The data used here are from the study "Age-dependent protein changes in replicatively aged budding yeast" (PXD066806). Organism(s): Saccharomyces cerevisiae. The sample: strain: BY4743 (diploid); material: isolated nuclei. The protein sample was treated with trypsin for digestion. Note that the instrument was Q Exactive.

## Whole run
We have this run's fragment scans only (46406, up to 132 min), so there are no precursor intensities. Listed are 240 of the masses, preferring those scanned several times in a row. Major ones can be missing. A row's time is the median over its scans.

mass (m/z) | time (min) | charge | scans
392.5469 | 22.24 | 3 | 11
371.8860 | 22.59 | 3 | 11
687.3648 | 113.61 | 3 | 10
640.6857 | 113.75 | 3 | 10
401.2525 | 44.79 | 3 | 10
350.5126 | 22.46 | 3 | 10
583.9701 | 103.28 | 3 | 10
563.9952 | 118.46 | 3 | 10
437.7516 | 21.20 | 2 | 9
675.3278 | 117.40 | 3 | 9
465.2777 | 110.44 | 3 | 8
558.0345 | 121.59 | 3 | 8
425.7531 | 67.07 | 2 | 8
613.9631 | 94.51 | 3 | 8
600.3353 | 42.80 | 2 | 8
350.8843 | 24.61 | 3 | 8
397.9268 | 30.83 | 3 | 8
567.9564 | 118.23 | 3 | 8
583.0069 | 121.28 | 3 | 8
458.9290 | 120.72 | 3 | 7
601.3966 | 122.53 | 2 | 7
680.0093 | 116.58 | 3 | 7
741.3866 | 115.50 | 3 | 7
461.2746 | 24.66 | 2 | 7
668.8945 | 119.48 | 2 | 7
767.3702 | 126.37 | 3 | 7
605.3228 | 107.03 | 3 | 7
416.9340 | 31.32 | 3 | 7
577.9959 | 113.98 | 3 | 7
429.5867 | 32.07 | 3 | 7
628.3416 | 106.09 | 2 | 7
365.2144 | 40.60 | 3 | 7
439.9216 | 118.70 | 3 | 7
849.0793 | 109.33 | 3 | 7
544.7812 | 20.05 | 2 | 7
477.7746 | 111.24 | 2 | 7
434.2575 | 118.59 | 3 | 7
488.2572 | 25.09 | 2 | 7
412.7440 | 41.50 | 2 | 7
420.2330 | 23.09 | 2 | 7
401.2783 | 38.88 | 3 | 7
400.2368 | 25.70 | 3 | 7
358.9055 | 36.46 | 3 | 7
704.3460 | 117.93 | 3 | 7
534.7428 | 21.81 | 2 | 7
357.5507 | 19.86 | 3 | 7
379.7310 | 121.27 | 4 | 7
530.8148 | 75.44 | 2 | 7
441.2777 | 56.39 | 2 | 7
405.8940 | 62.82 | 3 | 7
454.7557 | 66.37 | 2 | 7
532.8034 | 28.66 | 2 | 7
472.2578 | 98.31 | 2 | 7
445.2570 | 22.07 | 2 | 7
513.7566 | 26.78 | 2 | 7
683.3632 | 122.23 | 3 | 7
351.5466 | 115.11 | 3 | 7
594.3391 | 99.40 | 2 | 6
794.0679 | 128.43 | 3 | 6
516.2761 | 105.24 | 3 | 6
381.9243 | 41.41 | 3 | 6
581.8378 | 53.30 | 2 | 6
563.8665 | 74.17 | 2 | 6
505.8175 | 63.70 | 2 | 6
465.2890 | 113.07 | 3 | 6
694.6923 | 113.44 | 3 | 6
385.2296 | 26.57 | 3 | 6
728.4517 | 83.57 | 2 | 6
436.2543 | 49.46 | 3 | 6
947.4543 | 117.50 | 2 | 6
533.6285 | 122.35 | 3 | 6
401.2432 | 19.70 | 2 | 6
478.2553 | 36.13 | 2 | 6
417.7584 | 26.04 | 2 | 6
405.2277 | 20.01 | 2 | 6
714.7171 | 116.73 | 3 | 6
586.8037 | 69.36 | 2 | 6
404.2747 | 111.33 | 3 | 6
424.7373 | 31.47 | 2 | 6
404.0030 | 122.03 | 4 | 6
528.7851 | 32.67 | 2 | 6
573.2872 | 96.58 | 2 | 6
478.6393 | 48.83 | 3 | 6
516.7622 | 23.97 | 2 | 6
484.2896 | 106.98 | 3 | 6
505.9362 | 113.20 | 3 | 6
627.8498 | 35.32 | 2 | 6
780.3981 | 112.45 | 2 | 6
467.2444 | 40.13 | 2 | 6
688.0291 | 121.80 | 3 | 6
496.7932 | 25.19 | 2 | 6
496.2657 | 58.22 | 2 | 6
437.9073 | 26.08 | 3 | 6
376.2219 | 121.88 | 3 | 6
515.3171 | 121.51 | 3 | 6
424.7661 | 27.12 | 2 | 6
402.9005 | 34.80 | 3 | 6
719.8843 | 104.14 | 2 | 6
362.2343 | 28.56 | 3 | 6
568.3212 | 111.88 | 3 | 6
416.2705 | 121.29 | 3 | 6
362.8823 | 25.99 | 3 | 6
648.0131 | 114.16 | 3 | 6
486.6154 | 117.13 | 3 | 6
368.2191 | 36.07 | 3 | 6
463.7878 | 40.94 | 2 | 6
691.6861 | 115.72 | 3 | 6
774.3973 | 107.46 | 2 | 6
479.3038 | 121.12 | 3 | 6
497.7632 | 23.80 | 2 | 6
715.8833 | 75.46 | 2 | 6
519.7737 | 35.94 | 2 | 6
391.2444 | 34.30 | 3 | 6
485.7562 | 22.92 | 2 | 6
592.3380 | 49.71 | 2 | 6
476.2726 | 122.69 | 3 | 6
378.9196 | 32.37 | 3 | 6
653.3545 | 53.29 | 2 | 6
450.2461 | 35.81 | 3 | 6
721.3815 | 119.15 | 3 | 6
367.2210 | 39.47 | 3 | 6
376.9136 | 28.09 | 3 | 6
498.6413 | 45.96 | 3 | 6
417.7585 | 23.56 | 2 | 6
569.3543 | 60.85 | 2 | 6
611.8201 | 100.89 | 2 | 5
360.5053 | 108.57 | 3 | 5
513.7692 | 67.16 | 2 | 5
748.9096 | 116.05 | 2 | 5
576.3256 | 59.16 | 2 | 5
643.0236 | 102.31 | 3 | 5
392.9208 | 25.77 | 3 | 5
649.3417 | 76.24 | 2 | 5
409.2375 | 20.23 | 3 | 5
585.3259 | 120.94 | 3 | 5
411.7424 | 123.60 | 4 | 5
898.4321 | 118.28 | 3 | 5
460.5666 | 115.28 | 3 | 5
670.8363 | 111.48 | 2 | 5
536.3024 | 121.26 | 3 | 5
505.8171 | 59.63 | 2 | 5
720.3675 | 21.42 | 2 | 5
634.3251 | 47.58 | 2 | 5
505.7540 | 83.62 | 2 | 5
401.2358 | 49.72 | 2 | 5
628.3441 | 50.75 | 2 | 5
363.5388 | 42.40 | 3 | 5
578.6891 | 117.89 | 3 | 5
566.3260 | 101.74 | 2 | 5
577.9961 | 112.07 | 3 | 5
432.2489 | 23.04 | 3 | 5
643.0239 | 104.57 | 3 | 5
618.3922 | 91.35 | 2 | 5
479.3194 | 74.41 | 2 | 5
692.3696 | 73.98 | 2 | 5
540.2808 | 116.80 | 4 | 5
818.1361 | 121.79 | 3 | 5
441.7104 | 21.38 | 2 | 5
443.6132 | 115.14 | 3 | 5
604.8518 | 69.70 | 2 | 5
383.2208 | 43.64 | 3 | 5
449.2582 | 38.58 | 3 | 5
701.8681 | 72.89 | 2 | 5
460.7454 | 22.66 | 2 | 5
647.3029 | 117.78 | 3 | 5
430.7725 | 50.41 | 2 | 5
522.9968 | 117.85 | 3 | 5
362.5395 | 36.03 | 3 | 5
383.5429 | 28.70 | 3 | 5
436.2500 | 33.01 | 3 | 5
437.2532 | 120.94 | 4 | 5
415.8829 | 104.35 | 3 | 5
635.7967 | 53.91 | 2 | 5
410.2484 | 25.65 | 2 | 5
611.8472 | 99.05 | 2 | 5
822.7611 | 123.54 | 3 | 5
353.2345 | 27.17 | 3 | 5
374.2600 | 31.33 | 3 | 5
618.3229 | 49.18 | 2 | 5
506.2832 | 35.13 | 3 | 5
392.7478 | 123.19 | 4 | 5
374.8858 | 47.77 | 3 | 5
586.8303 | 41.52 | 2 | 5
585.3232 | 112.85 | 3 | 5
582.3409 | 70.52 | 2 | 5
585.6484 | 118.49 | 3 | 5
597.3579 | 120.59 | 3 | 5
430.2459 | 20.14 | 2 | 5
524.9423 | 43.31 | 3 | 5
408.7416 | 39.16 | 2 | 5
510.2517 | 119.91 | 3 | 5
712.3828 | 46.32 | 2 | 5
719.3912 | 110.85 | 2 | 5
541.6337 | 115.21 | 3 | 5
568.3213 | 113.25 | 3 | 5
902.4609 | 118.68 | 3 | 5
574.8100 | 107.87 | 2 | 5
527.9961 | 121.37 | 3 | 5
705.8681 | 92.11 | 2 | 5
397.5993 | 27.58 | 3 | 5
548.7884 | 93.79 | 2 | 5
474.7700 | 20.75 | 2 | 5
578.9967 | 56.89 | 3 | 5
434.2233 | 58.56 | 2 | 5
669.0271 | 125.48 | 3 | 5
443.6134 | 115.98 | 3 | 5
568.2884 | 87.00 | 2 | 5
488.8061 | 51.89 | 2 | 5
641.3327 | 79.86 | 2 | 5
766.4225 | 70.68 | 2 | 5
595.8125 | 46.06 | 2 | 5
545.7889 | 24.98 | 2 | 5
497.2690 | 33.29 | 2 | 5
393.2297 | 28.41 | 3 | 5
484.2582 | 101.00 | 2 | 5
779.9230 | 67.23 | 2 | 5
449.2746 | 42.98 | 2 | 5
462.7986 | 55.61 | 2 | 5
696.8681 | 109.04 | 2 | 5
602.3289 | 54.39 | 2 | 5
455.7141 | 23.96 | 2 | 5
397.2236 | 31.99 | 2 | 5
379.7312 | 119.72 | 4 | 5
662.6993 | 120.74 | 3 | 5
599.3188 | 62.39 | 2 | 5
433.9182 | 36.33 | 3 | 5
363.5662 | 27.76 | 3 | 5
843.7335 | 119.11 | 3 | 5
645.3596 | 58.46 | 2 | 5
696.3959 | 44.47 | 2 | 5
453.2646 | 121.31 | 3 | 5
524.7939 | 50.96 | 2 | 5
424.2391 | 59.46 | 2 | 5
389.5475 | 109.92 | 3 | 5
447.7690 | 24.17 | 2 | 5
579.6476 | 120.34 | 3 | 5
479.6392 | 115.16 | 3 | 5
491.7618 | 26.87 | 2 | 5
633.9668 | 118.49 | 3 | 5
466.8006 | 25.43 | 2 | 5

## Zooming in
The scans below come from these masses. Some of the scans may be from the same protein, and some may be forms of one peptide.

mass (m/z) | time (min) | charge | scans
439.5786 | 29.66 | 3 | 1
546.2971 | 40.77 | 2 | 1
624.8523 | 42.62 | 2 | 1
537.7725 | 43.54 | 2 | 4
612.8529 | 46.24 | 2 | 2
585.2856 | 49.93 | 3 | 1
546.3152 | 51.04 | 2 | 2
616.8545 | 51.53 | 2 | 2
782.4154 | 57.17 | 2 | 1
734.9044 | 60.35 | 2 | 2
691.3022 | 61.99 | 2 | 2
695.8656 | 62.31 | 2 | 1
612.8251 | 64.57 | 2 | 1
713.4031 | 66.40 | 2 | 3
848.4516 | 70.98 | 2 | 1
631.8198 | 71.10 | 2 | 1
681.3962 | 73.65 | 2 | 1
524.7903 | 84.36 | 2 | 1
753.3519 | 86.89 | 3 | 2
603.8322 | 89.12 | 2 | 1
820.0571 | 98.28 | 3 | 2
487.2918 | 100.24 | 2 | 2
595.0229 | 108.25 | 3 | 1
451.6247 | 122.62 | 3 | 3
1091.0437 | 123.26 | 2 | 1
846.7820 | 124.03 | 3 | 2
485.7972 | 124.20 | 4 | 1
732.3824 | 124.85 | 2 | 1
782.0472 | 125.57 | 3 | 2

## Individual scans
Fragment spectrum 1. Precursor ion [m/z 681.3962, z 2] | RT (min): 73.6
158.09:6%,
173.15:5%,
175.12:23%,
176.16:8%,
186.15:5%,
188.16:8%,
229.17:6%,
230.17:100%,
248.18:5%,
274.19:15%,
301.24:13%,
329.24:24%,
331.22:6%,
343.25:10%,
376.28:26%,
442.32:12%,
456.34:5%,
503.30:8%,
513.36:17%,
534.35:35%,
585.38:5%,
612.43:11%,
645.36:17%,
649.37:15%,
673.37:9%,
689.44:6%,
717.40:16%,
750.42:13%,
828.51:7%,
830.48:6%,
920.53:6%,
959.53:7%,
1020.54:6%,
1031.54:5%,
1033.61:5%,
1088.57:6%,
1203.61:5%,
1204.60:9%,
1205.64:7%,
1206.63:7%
Marked peaks: [(230.17, "whole tag"), (376.28, "y1+"), (673.37, "b4+"), (689.44, "y4+")]
Top hit: [TMT6plex]-SQIDALEK[TMT6plex]
Match probability: 0.55
Also possible: [TMT6plex]-VALFENQRR (confidence 0.10)

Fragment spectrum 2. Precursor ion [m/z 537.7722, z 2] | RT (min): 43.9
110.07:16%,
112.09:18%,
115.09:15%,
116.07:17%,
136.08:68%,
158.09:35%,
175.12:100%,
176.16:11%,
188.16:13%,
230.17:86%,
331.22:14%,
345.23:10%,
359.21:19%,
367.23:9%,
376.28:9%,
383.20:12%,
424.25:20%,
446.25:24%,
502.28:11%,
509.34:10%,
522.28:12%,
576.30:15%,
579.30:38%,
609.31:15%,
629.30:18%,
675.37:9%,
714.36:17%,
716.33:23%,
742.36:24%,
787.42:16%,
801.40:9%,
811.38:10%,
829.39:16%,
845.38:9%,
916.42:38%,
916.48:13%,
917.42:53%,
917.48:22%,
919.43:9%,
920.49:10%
Marked peaks: [(175.12, "y1+"), (230.17, "whole tag"), (136.08, "imm. Y"), (579.30, "b3+"), (158.09, "y1-NH3+"), (742.36, "b4+"), (716.33, "y6+"), (359.21, "b1+"), (112.09, "imm. R-NH3"), (714.36, "a4+"), (829.39, "b5+"), (331.22, "a1+"), (522.28, "b2+"), (811.38, "b5-H2O+"), (801.40, "a5+")]
Top hit: [TMT6plex]-EYGYSAR
Match probability: 0.99
Also possible: none

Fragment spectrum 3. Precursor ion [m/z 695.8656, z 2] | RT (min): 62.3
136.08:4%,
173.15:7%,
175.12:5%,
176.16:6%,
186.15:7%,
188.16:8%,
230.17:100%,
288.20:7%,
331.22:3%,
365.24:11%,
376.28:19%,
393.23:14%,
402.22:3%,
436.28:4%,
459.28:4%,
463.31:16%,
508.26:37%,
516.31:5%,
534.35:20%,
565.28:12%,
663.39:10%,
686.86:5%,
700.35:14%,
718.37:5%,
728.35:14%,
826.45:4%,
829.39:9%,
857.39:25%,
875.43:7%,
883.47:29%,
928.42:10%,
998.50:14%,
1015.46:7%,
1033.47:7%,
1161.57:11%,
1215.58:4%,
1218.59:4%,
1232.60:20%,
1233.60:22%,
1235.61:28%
Marked peaks: [(230.17, "whole tag"), (288.20, "y2+"), (875.43, "b6+"), (516.31, "y4+"), (175.12, "y1+"), (686.86, "prec-H2O++"), (718.37, "y6+"), (459.28, "b2+"), (331.22, "b1+")]
Top hit: [TMT6plex]-TQVDSDVEIR
Match probability: 0.90
Also possible: none

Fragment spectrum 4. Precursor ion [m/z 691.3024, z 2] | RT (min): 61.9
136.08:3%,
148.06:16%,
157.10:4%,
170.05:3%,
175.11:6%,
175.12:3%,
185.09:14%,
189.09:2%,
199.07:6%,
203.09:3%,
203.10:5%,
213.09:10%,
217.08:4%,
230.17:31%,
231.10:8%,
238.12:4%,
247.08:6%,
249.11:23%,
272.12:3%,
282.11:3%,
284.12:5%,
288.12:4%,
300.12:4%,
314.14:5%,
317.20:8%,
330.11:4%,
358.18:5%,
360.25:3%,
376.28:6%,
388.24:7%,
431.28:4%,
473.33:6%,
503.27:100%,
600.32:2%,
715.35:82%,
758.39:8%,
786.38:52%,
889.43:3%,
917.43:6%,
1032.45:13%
Marked peaks: [(503.27, "b3+"), (715.35, "b5+"), (786.38, "b6+"), (230.17, "whole tag"), (249.11, "y2+"), (148.06, "y1+"), (185.09, "internal DP-CO"), (1032.45, "b8+"), (213.09, "internal DP"), (317.20, "b1+"), (758.39, "a6+"), (231.10, "y2-H2O+"), (388.24, "b2+"), (247.08, "internal MD"), (175.11, "internal TT-CO"), (917.43, "b7+"), (199.07, "internal DT-H2O"), (203.10, "internal TT"), (284.12, "internal ADP"), (217.08, "internal DT"), (889.43, "a7+"), (360.25, "a2+"), (203.09, "internal AM"), (600.32, "b4+"), (189.09, "internal DT-CO")]
Top hit: [TMT6plex]-SADPDAMDTTE
Match probability: 0.99
Also possible: none

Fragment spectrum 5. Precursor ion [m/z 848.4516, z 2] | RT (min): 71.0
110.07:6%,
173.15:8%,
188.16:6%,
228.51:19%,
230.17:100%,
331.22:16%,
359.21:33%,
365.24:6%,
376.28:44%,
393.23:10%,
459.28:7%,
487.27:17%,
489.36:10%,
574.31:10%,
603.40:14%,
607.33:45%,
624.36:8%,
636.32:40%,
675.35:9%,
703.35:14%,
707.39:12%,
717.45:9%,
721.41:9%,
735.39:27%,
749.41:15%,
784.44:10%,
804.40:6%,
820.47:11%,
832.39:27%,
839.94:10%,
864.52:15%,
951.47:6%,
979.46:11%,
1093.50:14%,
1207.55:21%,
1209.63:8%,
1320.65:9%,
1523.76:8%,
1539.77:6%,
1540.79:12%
Marked peaks: [(230.17, "whole tag"), (376.28, "y1+"), (359.21, "b1+"), (832.39, "b5+"), (1207.55, "b8+"), (487.27, "b2+"), (331.22, "a1+"), (864.52, "y5+"), (703.35, "b4+"), (1093.50, "b7+"), (603.40, "y3+"), (979.46, "b6+"), (489.36, "y2+"), (574.31, "b3+"), (839.94, "prec-NH3++"), (717.45, "y4+"), (675.35, "a4+"), (1209.63, "y8+"), (459.28, "a2+"), (804.40, "a5+"), (951.47, "a6+")]
Top hit: [TMT6plex]-EQSEEFNNIK[TMT6plex]
Match probability: 0.99
Also possible: none

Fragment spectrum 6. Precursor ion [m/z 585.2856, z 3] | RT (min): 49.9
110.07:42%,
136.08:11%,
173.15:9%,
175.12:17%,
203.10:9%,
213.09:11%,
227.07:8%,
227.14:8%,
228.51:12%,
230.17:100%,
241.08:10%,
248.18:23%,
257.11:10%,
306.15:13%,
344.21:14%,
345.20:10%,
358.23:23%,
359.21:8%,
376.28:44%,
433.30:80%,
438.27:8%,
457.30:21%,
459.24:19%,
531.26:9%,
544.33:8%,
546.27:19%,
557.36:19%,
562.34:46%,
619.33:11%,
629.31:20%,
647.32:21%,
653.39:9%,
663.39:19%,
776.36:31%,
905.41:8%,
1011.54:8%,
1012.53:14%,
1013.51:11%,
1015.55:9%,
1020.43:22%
Marked peaks: [(230.17, "whole tag"), (433.30, "y2+"), (562.34, "y3+"), (376.28, "y1+"), (776.36, "b5+"), (1020.43, "b7+"), (647.32, "b4+"), (629.31, "b4-H2O+"), (546.27, "b3+"), (663.39, "y4+"), (459.24, "b2+"), (344.21, "b1+"), (619.33, "a4+"), (544.33, "y3-H2O+"), (905.41, "b6+")]
Top hit: [TMT6plex]-NDSTEEDATEGK[TMT6plex]
Match probability: 0.99
Also possible: none

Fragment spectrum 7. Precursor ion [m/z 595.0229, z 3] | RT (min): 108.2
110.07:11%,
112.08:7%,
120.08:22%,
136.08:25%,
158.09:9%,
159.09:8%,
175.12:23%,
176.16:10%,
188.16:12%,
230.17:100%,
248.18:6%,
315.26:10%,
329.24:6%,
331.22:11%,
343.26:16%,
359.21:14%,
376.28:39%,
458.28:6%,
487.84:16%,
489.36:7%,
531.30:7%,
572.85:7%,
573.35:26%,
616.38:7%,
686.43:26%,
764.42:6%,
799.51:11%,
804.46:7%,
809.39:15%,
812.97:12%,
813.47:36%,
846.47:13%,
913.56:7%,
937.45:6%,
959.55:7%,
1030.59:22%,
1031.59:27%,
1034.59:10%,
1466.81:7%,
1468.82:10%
Marked peaks: [(230.17, "whole tag"), (376.28, "y1+"), (136.08, "imm. Y"), (487.84, "y4++"), (809.39, "b5+"), (359.21, "b1+"), (331.22, "a1+"), (531.30, "b3+"), (937.45, "b6+")]
Top hit: [TMT6plex]-EATYDQIK[TMT6plex]K[TMT6plex]
Match probability: 0.98
Also possible: none

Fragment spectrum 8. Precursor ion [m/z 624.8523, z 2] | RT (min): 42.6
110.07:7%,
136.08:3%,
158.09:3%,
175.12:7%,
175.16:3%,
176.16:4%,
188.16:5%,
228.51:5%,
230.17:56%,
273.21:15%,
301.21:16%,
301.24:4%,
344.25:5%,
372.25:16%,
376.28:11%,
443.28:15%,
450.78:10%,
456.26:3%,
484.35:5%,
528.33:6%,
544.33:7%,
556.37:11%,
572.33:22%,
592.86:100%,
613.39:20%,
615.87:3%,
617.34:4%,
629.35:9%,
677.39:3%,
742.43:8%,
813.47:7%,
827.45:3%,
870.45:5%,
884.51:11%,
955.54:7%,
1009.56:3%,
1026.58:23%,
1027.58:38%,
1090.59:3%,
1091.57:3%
Marked peaks: [(592.86, "prec-CH4SO++"), (230.17, "whole tag"), (572.33, "b4+"), (613.39, "y4-CH4SO+"), (301.21, "b1+"), (372.25, "b2+"), (273.21, "a1+"), (443.28, "b3+"), (556.37, "y3-CH4SO+"), (376.28, "y1+"), (884.51, "y7-CH4SO+"), (629.35, "b5+"), (742.43, "y5-CH4SO+"), (544.33, "a4+"), (813.47, "y6-CH4SO+"), (344.25, "a2+"), (677.39, "y4+")]
Top hit: [TMT6plex]-AAAEGPM[Oxidation]K[TMT6plex]
Match probability: 0.98
Also possible: none

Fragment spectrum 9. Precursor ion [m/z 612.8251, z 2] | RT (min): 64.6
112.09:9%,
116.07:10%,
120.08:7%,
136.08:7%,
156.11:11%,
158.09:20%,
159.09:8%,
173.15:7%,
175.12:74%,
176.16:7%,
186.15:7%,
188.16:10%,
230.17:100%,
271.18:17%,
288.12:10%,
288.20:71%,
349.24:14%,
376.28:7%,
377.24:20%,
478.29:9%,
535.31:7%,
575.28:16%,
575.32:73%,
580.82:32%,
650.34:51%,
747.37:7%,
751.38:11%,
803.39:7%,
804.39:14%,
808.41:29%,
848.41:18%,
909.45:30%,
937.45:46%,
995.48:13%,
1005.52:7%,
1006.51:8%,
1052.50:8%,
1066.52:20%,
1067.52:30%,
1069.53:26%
Marked peaks: [(230.17, "whole tag"), (175.12, "y1+"), (575.32, "y5+"), (288.20, "y2+"), (650.34, "b4+"), (937.45, "b7+"), (909.45, "a7+"), (808.41, "b6+"), (158.09, "y1-NH3+"), (377.24, "b1+"), (848.41, "y8+"), (271.18, "y2-NH3+"), (349.24, "a1+"), (751.38, "b5+"), (288.12, "internal TGE"), (478.29, "b2+"), (112.09, "imm. R-NH3"), (535.31, "b3+"), (747.37, "y7+"), (120.08, "imm. F")]
Top hit: [TMT6plex]-FTGDTGEIR
Match probability: 0.99
Also possible: none

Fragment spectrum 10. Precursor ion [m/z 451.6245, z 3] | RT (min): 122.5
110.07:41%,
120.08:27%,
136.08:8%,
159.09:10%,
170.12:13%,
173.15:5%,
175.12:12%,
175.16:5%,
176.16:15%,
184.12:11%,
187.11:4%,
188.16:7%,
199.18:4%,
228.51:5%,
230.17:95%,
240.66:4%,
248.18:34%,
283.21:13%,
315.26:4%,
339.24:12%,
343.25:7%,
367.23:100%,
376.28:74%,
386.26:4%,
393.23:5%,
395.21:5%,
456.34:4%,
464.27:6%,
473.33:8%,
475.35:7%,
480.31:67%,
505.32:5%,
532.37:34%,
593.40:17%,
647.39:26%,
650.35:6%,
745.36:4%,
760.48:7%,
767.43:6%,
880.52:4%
Marked peaks: [(367.23, "b1+"), (230.17, "whole tag"), (376.28, "y1+"), (480.31, "b2+"), (110.07, "imm. H"), (532.37, "y3+"), (647.39, "y4+"), (593.40, "b3+"), (339.24, "a1+"), (184.12, "b1++"), (475.35, "y2+"), (760.48, "y5+"), (240.66, "b2++")]
Top hit: [TMT6plex]-HIIIDGVK[TMT6plex]
Match probability: 0.99
Also possible: none

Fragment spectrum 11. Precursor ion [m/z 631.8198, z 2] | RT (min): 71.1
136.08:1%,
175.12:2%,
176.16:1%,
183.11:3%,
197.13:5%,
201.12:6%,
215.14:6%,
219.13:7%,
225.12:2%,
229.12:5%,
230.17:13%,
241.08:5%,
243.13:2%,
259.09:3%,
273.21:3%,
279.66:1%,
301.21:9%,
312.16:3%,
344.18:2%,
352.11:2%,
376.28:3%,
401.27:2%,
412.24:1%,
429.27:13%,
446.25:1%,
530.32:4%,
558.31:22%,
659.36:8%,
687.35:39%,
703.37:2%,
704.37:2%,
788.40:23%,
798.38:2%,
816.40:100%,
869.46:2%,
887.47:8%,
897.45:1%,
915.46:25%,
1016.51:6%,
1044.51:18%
Marked peaks: [(816.40, "b5+"), (687.35, "b4+"), (915.46, "b6+"), (788.40, "a5+"), (558.31, "b3+"), (1044.51, "b7+"), (230.17, "whole tag"), (429.27, "b2+"), (301.21, "b1+"), (887.47, "a6+"), (659.36, "a4+"), (219.13, "y2+"), (215.14, "internal EL-CO"), (1016.51, "a7+"), (201.12, "y2-H2O+"), (229.12, "internal EV"), (241.08, "internal EE-H2O"), (530.32, "a3+"), (259.09, "internal EE"), (273.21, "a1+"), (798.38, "b5-H2O+"), (243.13, "internal EL"), (401.27, "a2+"), (225.12, "internal EL-H2O"), (897.45, "b6-H2O+"), (412.24, "b2-NH3+")]
Top hit: [TMT6plex]-AQEEEVELS
Match probability: 0.99
Also possible: none

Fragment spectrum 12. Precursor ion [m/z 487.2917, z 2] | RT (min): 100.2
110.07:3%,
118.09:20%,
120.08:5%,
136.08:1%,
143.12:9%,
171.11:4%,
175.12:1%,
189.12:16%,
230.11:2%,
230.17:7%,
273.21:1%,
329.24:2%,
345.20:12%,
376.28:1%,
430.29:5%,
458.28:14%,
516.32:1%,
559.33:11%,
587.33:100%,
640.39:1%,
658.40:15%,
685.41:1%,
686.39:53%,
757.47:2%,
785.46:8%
Marked peaks: [(587.33, "b3+"), (686.39, "b4+"), (118.09, "y1+"), (189.12, "y2+"), (658.40, "a4+"), (458.28, "b2+"), (345.20, "b1+"), (559.33, "a3+"), (785.46, "b5+"), (230.17, "whole tag"), (430.29, "a2+"), (171.11, "y2-H2O+"), (757.47, "a5+")]
Top hit: [TMT6plex]-DIEVVAV
Match probability: 0.99
Also possible: none

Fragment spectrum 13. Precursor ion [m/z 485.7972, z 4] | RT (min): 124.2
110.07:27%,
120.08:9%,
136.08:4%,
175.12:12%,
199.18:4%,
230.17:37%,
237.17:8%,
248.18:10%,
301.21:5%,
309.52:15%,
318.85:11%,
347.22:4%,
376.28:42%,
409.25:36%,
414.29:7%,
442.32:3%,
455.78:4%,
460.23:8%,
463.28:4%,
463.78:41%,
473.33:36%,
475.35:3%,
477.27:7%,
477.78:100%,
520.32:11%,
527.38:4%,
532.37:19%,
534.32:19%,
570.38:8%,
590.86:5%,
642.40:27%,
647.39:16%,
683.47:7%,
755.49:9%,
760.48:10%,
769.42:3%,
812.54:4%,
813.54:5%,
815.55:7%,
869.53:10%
Against scan 10, the neutral mass is about 587.31 Da heavier. Recurring here: that scan's y1+, y2+, y3+, y4+ and y5+. Moved by the same mass, divided by the ion's charge: scan 10's b1++ to 477.78 (b4++ here), b2++ to 534.32 (b5++ here).
Marked peaks: [(477.78, "b4++"), (376.28, "y1+"), (230.17, "whole tag"), (409.25, "b3++"), (110.07, "imm. H"), (532.37, "y3+"), (534.32, "b5++"), (647.39, "y4+"), (318.85, "b4+++"), (760.48, "y5+"), (460.23, "b2+"), (590.86, "b6++"), (475.35, "y2+")]
Top hit: [TMT6plex]-DDK[TMT6plex]HIIIDGVK[TMT6plex]
Match probability: 0.99
Also possible: none

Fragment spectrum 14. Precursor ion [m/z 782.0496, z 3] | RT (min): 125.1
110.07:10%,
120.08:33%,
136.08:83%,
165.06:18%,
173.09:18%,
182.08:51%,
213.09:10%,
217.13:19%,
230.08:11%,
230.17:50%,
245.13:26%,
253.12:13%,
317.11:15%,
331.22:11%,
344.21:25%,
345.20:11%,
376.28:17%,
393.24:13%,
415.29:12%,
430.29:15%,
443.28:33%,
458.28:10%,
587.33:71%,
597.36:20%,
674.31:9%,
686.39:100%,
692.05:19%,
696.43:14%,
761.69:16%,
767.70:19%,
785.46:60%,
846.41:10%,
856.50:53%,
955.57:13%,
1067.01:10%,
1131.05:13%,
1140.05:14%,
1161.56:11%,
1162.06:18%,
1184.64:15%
Against scan 12, this peptide measures about 1370.56 Da heavier. Shared peaks include that scan's b1+, b2+, b3+, b4+ and b5+.
Marked peaks: [(686.39, "b4+"), (136.08, "imm. Y"), (587.33, "b3+"), (785.46, "b5+"), (856.50, "b6+"), (182.08, "y1+"), (230.17, "whole tag"), (120.08, "imm. F"), (245.13, "internal PF"), (217.13, "internal PF-CO"), (430.29, "a2+"), (1184.64, "b9+"), (317.11, "internal SND"), (955.57, "b7+"), (253.12, "y2+"), (230.08, "internal ND"), (345.20, "b1+"), (213.09, "internal DP"), (458.28, "b2+"), (674.31, "internal PFISND")]
Top hit: [TMT6plex]-DIEVVAVNDPFISNDYAAY
Match probability: 0.99
Also possible: none

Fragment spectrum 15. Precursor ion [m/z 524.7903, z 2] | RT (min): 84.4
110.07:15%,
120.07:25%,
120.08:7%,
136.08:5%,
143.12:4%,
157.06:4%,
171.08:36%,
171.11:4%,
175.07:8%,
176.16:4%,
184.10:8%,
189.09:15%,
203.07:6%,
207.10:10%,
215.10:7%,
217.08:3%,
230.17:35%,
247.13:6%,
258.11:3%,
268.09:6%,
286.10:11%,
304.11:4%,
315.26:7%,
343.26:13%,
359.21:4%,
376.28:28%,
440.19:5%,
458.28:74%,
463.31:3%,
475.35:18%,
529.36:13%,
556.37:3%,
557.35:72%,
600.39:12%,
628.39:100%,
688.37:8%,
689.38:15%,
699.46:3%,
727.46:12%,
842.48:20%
Marked peaks: [(628.39, "b4+"), (458.28, "b2+"), (557.35, "b3+"), (230.17, "whole tag"), (120.07, "y1+"), (842.48, "b6+"), (189.09, "y2-H2O+"), (343.26, "b1+"), (529.36, "a3+"), (727.46, "b5+"), (600.39, "a4+"), (207.10, "y2+"), (175.07, "internal DS-CO"), (315.26, "a1+"), (215.10, "internal DV"), (203.07, "internal DS"), (304.11, "y3-H2O+"), (143.12, "internal VA-CO"), (171.11, "internal VA"), (699.46, "a5+")]
Top hit: [TMT6plex]-IDVAVDST
Match probability: 0.99
Also possible: none

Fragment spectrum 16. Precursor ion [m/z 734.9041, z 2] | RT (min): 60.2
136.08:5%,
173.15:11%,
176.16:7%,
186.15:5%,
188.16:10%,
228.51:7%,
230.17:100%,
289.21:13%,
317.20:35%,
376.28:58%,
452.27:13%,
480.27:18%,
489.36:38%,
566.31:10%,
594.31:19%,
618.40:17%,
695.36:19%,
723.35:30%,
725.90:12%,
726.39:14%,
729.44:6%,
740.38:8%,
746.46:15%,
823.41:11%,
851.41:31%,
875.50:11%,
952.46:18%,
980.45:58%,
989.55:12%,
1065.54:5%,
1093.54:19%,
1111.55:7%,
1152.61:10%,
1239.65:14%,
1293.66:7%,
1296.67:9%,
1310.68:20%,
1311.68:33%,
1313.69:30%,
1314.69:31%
Marked peaks: [(230.17, "whole tag"), (376.28, "y1+"), (980.45, "b6+"), (489.36, "y2+"), (317.20, "b1+"), (851.41, "b5+"), (723.35, "b4+"), (594.31, "b3+"), (695.36, "a4+"), (1093.54, "b7+"), (480.27, "b2+"), (952.46, "a6+"), (618.40, "y3+"), (746.46, "y4+"), (726.39, "prec-NH3++"), (452.27, "a2+"), (289.21, "a1+"), (989.55, "y6+"), (725.90, "prec-H2O++"), (875.50, "y5+"), (823.41, "a5+"), (1152.61, "y7+"), (566.31, "a3+"), (729.44, "y4-NH3+"), (1065.54, "a7+"), (136.08, "imm. Y")]
Top hit: [TMT6plex]-SYNEQEIK[TMT6plex]
Match probability: 0.99
Also possible: none

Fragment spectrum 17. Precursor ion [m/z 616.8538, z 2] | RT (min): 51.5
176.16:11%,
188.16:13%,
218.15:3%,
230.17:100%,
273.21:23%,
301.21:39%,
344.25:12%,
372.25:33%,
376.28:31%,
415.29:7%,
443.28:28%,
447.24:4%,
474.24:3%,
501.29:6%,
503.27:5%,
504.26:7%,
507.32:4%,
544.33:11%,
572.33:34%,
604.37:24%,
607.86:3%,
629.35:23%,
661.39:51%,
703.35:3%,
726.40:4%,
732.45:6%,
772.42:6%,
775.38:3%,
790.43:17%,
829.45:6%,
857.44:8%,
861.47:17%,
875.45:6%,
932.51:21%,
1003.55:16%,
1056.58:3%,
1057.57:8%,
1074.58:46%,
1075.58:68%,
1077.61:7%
Relative to scan 8, the neutral mass is about 16.00 Da lighter. The peaks in common include that scan's b1+, b2+, b3+, b4+, b5+ and y1+. Shifted by that mass: that scan's y4+ to 661.39.
Marked peaks: [(230.17, "whole tag"), (661.39, "y4+"), (301.21, "b1+"), (572.33, "b4+"), (372.25, "b2+"), (376.28, "y1+"), (443.28, "b3+"), (604.37, "y3+"), (629.35, "b5+"), (273.21, "a1+"), (932.51, "y7+"), (861.47, "y6+"), (790.43, "y5+"), (344.25, "a2+"), (544.33, "a4+"), (857.44, "b7+"), (415.29, "a3+"), (829.45, "a7+"), (772.42, "y5-H2O+"), (726.40, "b6+"), (507.32, "y2+"), (607.86, "prec-H2O++")]
Top hit: [TMT6plex]-AAAEGPMK[TMT6plex]
Match probability: 0.99
Also possible: none

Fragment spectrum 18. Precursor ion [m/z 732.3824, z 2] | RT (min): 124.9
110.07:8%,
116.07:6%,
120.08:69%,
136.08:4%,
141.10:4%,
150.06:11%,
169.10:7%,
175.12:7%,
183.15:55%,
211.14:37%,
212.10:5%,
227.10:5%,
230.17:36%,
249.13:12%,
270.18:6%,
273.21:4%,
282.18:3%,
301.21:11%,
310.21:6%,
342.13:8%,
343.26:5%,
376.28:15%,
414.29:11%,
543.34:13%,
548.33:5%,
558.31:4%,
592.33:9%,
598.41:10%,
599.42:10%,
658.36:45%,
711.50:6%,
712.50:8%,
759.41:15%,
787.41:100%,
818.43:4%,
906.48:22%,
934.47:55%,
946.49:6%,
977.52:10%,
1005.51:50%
Marked peaks: [(787.41, "b5+"), (120.08, "imm. F"), (934.47, "b6+"), (183.15, "internal PI-CO"), (1005.51, "b7+"), (658.36, "b4+"), (211.14, "internal PI"), (230.17, "whole tag"), (906.48, "a6+"), (759.41, "a5+"), (543.34, "b3+"), (249.13, "y2+"), (150.06, "y1+"), (301.21, "b1+"), (414.29, "b2+"), (977.52, "a7+"), (169.10, "internal AP"), (310.21, "internal PIV"), (273.21, "a1+"), (141.10, "internal AP-CO"), (282.18, "internal API")]
Top hit: [TMT6plex]-ALEDEFAPIVM
Match probability: 0.99
Also possible: none

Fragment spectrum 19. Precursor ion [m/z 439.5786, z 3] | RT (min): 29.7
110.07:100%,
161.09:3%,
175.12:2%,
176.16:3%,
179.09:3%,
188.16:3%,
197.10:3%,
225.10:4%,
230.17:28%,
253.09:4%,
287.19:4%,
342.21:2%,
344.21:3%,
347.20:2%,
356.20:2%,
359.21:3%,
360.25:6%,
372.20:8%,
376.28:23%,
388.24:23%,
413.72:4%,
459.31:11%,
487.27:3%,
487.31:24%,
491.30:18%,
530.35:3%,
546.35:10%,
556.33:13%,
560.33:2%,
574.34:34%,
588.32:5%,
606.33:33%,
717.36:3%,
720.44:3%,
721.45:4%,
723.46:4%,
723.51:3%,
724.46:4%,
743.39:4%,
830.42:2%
Marked peaks: [(110.07, "imm. H"), (574.34, "b4+"), (606.33, "y3+"), (230.17, "whole tag"), (487.31, "b3+"), (376.28, "y1+"), (388.24, "b2+"), (491.30, "y2+"), (556.33, "b4-H2O+"), (459.31, "a3+"), (546.35, "a4+"), (372.20, "y4++"), (360.25, "a2+"), (588.32, "y3-H2O+"), (253.09, "internal HD"), (287.19, "b1+"), (743.39, "y4+"), (225.10, "internal SH"), (413.72, "b6++"), (197.10, "internal SH-CO"), (347.20, "b5-H2O++"), (356.20, "b5++"), (830.42, "y5+")]
Top hit: [TMT6plex]-GTVSHDDK[TMT6plex]
Match probability: 0.99
Also possible: none

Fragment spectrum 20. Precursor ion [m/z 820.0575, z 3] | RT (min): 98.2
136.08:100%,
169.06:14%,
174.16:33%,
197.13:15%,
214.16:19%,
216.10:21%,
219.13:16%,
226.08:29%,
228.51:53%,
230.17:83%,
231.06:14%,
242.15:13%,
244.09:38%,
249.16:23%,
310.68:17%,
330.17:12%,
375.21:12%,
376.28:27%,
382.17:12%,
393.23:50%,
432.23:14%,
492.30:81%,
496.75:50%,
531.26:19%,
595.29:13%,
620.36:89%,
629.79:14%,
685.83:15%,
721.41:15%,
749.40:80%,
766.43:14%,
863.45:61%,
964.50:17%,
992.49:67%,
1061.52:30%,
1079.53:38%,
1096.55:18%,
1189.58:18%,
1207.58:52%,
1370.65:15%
Marked peaks: [(136.08, "imm. Y"), (620.36, "b3+"), (230.17, "whole tag"), (492.30, "b2+"), (749.40, "b4+"), (992.49, "b6+"), (863.45, "b5+"), (1207.58, "b8+"), (393.23, "b1+"), (244.09, "internal EN"), (1079.53, "b7+"), (1061.52, "b7-H2O+"), (226.08, "internal EN-H2O"), (216.10, "internal SQ"), (214.16, "internal QI-CO"), (1189.58, "b8-H2O+"), (964.50, "a6+"), (219.13, "y2+"), (721.41, "a4+"), (1370.65, "b9+"), (231.06, "internal DD"), (242.15, "internal QI"), (330.17, "y3-NH3+")]
Top hit: [TMT6plex]-YVQENESQYIDDQGNVQIS
Match probability: 0.99
Also possible: none

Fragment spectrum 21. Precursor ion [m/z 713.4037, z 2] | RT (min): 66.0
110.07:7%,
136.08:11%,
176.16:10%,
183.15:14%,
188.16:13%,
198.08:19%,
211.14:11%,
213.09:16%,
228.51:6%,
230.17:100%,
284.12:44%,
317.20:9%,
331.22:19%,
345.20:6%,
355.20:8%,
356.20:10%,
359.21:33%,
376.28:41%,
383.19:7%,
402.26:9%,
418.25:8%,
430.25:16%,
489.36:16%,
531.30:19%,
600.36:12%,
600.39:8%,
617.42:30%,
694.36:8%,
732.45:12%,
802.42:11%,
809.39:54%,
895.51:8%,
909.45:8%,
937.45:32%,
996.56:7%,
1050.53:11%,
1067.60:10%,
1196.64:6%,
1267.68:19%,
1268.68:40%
Against scan 7, this peptide measures about 357.25 Da lighter. Recurring here: scan 7's b1+, b3+, b5+, b6+ and y1+.
Marked peaks: [(230.17, "whole tag"), (809.39, "b5+"), (376.28, "y1+"), (359.21, "b1+"), (937.45, "b6+"), (617.42, "y3+"), (531.30, "b3+"), (331.22, "a1+"), (430.25, "b2+"), (489.36, "y2+"), (732.45, "y4+"), (136.08, "imm. Y"), (1050.53, "b7+"), (1067.60, "y7+"), (402.26, "a2+"), (600.39, "y3-NH3+"), (909.45, "a6+"), (694.36, "b4+"), (895.51, "y5+"), (996.56, "y6+")]
Top hit: [TMT6plex]-EATYDQIK[TMT6plex]
Match probability: 0.99
Also possible: none

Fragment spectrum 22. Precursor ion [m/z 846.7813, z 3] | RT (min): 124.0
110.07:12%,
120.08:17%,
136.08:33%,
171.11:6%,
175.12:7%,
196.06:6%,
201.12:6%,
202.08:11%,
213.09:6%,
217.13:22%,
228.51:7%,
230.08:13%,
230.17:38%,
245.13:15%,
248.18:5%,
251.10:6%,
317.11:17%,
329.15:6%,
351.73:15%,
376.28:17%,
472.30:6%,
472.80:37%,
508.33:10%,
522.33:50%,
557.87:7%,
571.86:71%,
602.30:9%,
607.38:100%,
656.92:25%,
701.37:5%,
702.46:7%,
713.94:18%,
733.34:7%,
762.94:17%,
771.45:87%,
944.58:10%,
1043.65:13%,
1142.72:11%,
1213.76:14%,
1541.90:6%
Marked peaks: [(607.38, "b7++"), (771.45, "b10++"), (571.86, "b6++"), (522.33, "b5++"), (230.17, "whole tag"), (472.80, "b4++"), (136.08, "imm. Y"), (656.92, "b8++"), (217.13, "internal PF-CO"), (713.94, "b9++"), (762.94, "b10-NH3++"), (120.08, "imm. F"), (317.11, "internal SND"), (351.73, "b2++"), (245.13, "internal PF"), (1213.76, "b7+"), (230.08, "internal ND"), (1043.65, "b5+"), (1142.72, "b6+"), (202.08, "internal SN"), (944.58, "b4+"), (702.46, "b2+"), (213.09, "internal DP"), (1541.90, "b10+"), (201.12, "internal IS"), (329.15, "internal VND"), (171.11, "internal VA")]
Top hit: [TMT6plex]-K[TMT6plex]DIEVVAVNDPFISNDYAA
Match probability: 0.90
Also possible: none

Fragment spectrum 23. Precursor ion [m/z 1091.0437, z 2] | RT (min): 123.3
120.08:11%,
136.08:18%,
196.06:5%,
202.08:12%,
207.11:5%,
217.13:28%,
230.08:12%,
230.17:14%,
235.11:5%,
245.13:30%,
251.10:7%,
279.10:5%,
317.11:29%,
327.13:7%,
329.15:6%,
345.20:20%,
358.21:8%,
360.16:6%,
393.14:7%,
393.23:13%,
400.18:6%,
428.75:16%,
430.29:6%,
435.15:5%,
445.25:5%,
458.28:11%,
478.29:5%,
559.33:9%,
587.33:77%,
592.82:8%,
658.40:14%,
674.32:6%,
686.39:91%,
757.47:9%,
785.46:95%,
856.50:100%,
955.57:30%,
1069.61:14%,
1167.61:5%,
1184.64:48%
Against scan 14, the neutral mass is about 163.05 Da lighter. Recurring here: that scan's b1+, b2+, b3+, b4+, b5+, b6+, b7+ and b9+.
Marked peaks: [(856.50, "b6+"), (785.46, "b5+"), (686.39, "b4+"), (587.33, "b3+"), (1184.64, "b9+"), (955.57, "b7+"), (245.13, "internal PF"), (317.11, "internal SND"), (217.13, "internal PF-CO"), (345.20, "b1+"), (136.08, "imm. Y"), (1069.61, "b8+"), (658.40, "a4+"), (230.17, "whole tag"), (230.08, "internal ND"), (202.08, "internal SN"), (458.28, "b2+"), (120.08, "imm. F"), (757.47, "a5+"), (559.33, "a3+"), (358.21, "internal PFI"), (251.10, "internal DY-CO"), (327.13, "internal NDP"), (393.14, "internal NDY"), (674.32, "internal PFISND"), (400.18, "internal AVND"), (360.16, "internal DPF"), (430.29, "a2+"), (329.15, "internal VND"), (279.10, "internal DY"), (235.11, "internal YA"), (207.11, "internal YA-CO"), (1167.61, "b9-NH3+"), (445.25, "internal PFIS")]
Top hit: [TMT6plex]-DIEVVAVNDPFISNDYAA
Match probability: 0.99
Also possible: none

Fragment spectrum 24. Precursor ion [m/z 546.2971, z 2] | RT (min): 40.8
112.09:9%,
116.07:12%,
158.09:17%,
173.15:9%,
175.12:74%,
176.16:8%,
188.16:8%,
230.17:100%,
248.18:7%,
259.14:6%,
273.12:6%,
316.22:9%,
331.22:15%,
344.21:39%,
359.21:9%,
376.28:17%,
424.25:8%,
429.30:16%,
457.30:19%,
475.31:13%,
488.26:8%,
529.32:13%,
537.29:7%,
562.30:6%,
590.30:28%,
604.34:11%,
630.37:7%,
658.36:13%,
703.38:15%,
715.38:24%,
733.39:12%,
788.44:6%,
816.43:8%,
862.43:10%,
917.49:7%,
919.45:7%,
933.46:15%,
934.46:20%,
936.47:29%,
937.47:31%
Marked peaks: [(230.17, "whole tag"), (175.12, "y1+"), (590.30, "b4+"), (158.09, "y1-NH3+"), (703.38, "b5+"), (112.09, "imm. R-NH3"), (917.49, "b7+"), (537.29, "prec-H2O++"), (273.12, "y2-NH3+"), (562.30, "a4+")]
Top hit: [TMT6plex]-SSGEIVDR
Match probability: 0.90
Also possible: none

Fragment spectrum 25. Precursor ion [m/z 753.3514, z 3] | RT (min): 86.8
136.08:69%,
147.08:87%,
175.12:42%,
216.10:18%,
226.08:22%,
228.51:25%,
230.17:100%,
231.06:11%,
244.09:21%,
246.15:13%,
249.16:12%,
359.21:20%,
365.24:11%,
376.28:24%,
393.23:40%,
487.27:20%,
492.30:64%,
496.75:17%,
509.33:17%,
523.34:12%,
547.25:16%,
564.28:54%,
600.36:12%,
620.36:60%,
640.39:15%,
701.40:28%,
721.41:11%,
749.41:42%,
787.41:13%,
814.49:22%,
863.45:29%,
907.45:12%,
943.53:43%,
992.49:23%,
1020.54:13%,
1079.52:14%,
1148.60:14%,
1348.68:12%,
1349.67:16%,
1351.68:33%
Relative to scan 20, the neutral mass is about 200.12 Da lighter. The peaks in common include scan 20's b1+, b2+, b3+, b4+, b5+, b6+ and b7+.
Marked peaks: [(230.17, "whole tag"), (147.08, "y1+"), (136.08, "imm. Y"), (492.30, "b2+"), (620.36, "b3+"), (749.41, "b4+"), (393.23, "b1+"), (863.45, "b5+"), (992.49, "b6+"), (226.08, "internal EN-H2O"), (244.09, "internal EN"), (216.10, "internal SQ"), (1079.52, "b7+"), (246.15, "y2+"), (231.06, "internal DD"), (721.41, "a4+"), (365.24, "a1+")]
Top hit: [TMT6plex]-YVQENESQYIDDQGNVQ
Match probability: 0.99
Also possible: none

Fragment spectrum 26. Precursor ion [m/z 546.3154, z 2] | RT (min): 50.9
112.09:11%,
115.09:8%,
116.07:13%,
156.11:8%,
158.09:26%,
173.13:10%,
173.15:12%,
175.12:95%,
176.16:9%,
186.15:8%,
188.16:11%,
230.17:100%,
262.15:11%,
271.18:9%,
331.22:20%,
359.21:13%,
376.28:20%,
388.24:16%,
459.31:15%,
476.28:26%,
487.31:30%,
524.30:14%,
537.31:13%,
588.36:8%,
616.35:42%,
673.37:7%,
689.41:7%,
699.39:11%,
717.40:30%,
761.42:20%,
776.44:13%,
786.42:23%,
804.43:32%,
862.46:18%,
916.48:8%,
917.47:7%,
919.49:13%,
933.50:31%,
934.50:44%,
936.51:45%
Marked peaks: [(230.17, "whole tag"), (175.12, "y1+"), (616.35, "b4+"), (804.43, "b6+"), (487.31, "b3+"), (717.40, "b5+"), (476.28, "y4+"), (158.09, "y1-NH3+"), (786.42, "b6-H2O+"), (761.42, "y7+"), (331.22, "b1+"), (388.24, "b2+"), (459.31, "a3+"), (776.44, "a6+"), (537.31, "prec-H2O++"), (112.09, "imm. R-NH3"), (699.39, "b5-H2O+"), (271.18, "y2-NH3+"), (588.36, "a4+"), (689.41, "a5+")]
Top hit: [TMT6plex]-TGVETSLR
Match probability: 0.99
Also possible: none

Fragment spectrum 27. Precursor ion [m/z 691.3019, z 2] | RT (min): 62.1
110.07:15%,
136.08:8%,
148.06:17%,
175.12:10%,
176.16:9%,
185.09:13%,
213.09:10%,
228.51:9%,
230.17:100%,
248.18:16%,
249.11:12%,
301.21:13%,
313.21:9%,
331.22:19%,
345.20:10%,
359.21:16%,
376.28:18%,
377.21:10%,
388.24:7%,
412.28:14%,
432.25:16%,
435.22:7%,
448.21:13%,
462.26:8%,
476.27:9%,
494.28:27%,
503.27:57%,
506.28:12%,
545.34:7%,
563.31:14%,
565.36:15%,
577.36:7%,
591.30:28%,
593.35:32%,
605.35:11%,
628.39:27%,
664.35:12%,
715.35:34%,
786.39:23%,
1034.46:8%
Same precursor as scan 4 and at about the same time. The peaks in common include that scan's b2+, b3+, b5+, b6+, y1+ and y2+.
Marked peaks: [(230.17, "whole tag"), (503.27, "b3+"), (715.35, "b5+"), (786.39, "b6+"), (148.06, "y1+"), (249.11, "y2+"), (388.24, "b2+")]
Top hit: [TMT6plex]-SADPDAMDTTE
Match probability: 0.98
Also possible: none

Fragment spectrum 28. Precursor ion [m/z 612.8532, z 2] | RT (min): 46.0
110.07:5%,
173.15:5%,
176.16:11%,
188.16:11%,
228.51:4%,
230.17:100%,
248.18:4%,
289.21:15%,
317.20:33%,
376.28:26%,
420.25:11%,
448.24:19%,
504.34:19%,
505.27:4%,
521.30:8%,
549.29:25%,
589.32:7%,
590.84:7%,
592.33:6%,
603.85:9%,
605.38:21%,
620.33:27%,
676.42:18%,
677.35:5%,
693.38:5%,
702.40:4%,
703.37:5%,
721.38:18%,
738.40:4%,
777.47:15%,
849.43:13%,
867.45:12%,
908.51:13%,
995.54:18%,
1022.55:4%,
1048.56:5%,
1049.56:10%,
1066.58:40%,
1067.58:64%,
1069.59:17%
Marked peaks: [(230.17, "whole tag"), (317.20, "b1+"), (620.33, "b4+"), (376.28, "y1+"), (549.29, "b3+"), (605.38, "y3+"), (448.24, "b2+"), (504.34, "y2+"), (721.38, "b5+"), (676.42, "y4+"), (777.47, "y5+"), (289.21, "a1+"), (908.51, "y6+"), (849.43, "b6+"), (420.25, "a2+"), (603.85, "prec-H2O++"), (521.30, "a3+"), (592.33, "a4+"), (703.37, "b5-H2O+"), (693.38, "a5+")]
Top hit: [TMT6plex]-SMTATQK[TMT6plex]
Match probability: 0.99
Also possible: none

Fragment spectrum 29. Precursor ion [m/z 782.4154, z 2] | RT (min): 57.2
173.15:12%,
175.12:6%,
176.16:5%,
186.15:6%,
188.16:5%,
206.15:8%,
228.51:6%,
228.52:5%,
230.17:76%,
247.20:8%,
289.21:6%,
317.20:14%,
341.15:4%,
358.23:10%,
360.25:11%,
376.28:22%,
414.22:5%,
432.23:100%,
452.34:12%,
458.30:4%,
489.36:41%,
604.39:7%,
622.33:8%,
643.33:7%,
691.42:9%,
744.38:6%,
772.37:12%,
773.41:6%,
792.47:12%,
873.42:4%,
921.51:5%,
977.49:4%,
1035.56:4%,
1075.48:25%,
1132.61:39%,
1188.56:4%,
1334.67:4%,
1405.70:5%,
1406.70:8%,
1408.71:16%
Marked peaks: [(432.23, "b2+"), (230.17, "whole tag"), (489.36, "y2+"), (1132.61, "y8+"), (1075.48, "b8+"), (376.28, "y1+"), (317.20, "b1+"), (792.47, "y5+"), (772.37, "b5+"), (691.42, "y4+"), (643.33, "b4+"), (604.39, "y3+"), (289.21, "a1+"), (744.38, "a5+"), (773.41, "prec-H2O++"), (414.22, "b2-H2O+"), (921.51, "y6+"), (1035.56, "y7+"), (1188.56, "b9+"), (873.42, "b6+"), (341.15, "internal PNE")]
Top hit: [TMT6plex]-SDPNETSDLK[TMT6plex]
Match probability: 0.99
Also possible: none

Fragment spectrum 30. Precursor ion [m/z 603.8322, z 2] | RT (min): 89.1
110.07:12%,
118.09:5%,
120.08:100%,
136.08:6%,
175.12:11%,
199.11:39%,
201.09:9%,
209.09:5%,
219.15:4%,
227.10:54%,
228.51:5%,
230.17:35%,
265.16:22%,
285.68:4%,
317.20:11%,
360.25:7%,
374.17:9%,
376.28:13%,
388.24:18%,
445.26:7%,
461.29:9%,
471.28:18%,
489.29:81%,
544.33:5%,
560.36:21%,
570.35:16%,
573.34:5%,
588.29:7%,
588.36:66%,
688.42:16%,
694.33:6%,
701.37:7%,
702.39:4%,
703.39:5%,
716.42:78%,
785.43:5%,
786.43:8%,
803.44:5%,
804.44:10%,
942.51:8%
Marked peaks: [(120.08, "imm. F"), (489.29, "y4-NH3+"), (230.17, "whole tag"), (317.20, "a1+"), (175.12, "y1+"), (701.37, "b4+"), (588.29, "b3+")]
Top hit: [TMT6plex]-DDQIFALR
Match probability: 0.85
Also possible: none

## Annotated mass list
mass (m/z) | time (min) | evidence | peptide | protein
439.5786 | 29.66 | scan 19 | [TMT6plex]-GTVSHDDK[TMT6plex] | TDH1
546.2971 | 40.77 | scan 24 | [TMT6plex]-SSGEIVDR | PSD1
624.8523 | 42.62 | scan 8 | [TMT6plex]-AAAEGPM[Oxidation]K[TMT6plex] | TDH1
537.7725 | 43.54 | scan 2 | [TMT6plex]-EYGYSAR | TDH1
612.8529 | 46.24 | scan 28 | [TMT6plex]-SMTATQK[TMT6plex] | TDH1 (or a close relative)
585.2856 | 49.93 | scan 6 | [TMT6plex]-NDSTEEDATEGK[TMT6plex] | PSD1
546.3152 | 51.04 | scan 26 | [TMT6plex]-TGVETSLR | RVB2
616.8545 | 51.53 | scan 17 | [TMT6plex]-AAAEGPMK[TMT6plex] | TDH1
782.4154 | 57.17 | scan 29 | [TMT6plex]-SDPNETSDLK[TMT6plex] | RVB2
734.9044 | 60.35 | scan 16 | [TMT6plex]-SYNEQEIK[TMT6plex] | RVB2
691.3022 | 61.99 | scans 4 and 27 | [TMT6plex]-SADPDAMDTTE | RVB2
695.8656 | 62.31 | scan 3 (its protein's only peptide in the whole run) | [TMT6plex]-TQVDSDVEIR | CEX1 (rests on one peptide)
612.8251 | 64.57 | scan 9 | [TMT6plex]-FTGDTGEIR | RVB2
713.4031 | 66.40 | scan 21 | [TMT6plex]-EATYDQIK[TMT6plex] | TDH1
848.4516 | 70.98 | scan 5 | [TMT6plex]-EQSEEFNNIK[TMT6plex] | ARP8
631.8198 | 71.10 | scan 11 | [TMT6plex]-AQEEEVELS | RVB2
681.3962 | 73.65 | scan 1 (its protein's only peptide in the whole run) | [TMT6plex]-SQIDALEK[TMT6plex] (uncertain) | BRE5, if the peptide is right (rests on one peptide)
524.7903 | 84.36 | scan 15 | [TMT6plex]-IDVAVDST | TDH1
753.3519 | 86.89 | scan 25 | [TMT6plex]-YVQENESQYIDDQGNVQ | RVB2
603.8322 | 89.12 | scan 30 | [TMT6plex]-DDQIFALR | ARP8
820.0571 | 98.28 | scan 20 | [TMT6plex]-YVQENESQYIDDQGNVQIS | RVB2
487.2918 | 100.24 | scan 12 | [TMT6plex]-DIEVVAV | TDH1
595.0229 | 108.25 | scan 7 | [TMT6plex]-EATYDQIK[TMT6plex]K[TMT6plex] | TDH1
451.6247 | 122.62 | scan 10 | [TMT6plex]-HIIIDGVK[TMT6plex] | TDH1
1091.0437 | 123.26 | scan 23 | [TMT6plex]-DIEVVAVNDPFISNDYAA | TDH1
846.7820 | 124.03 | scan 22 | [TMT6plex]-K[TMT6plex]DIEVVAVNDPFISNDYAA | TDH1
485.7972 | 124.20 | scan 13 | [TMT6plex]-DDK[TMT6plex]HIIIDGVK[TMT6plex] | TDH1
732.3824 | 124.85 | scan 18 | [TMT6plex]-ALEDEFAPIVM | RVB2
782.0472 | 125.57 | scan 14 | [TMT6plex]-DIEVVAVNDPFISNDYAAY | TDH1

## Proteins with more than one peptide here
- Scans 2, 7, 8, 10, 12, 13, 14, 15, 17, 19, 21, 22, 23 and 28: 13 peptides of Glyceraldehyde-3-phosphate dehydrogenase 1 (TDH1, P00360). These scans cover residues 24-43, 56-71, 90-97, 178-184, 250-258, 262-269 and 315-321 of its 332 residues. 1 of the peptides could also come from a close relative.
- Scans 4, 9, 11, 16, 18, 20, 25, 26, 27 and 29: 9 peptides of RuvB-like protein 2 (RVB2, Q12464). These scans cover residues 6-15, 258-266, 312-322, 358-365, 372-380, 390-397, 439-457 and 461-471 of its 471 residues.
- Scans 5 and 30: 2 peptides of Actin-like protein ARP8 (ARP8, Q12386). These scans cover residues 212-219 and 318-327 of its 881 residues.
- Scans 6 and 24: 2 peptides of Phosphatidylserine decarboxylase proenzyme 1, mitochondrial (PSD1, P39006). These scans cover residues 55-62 and 98-109 of its 500 residues.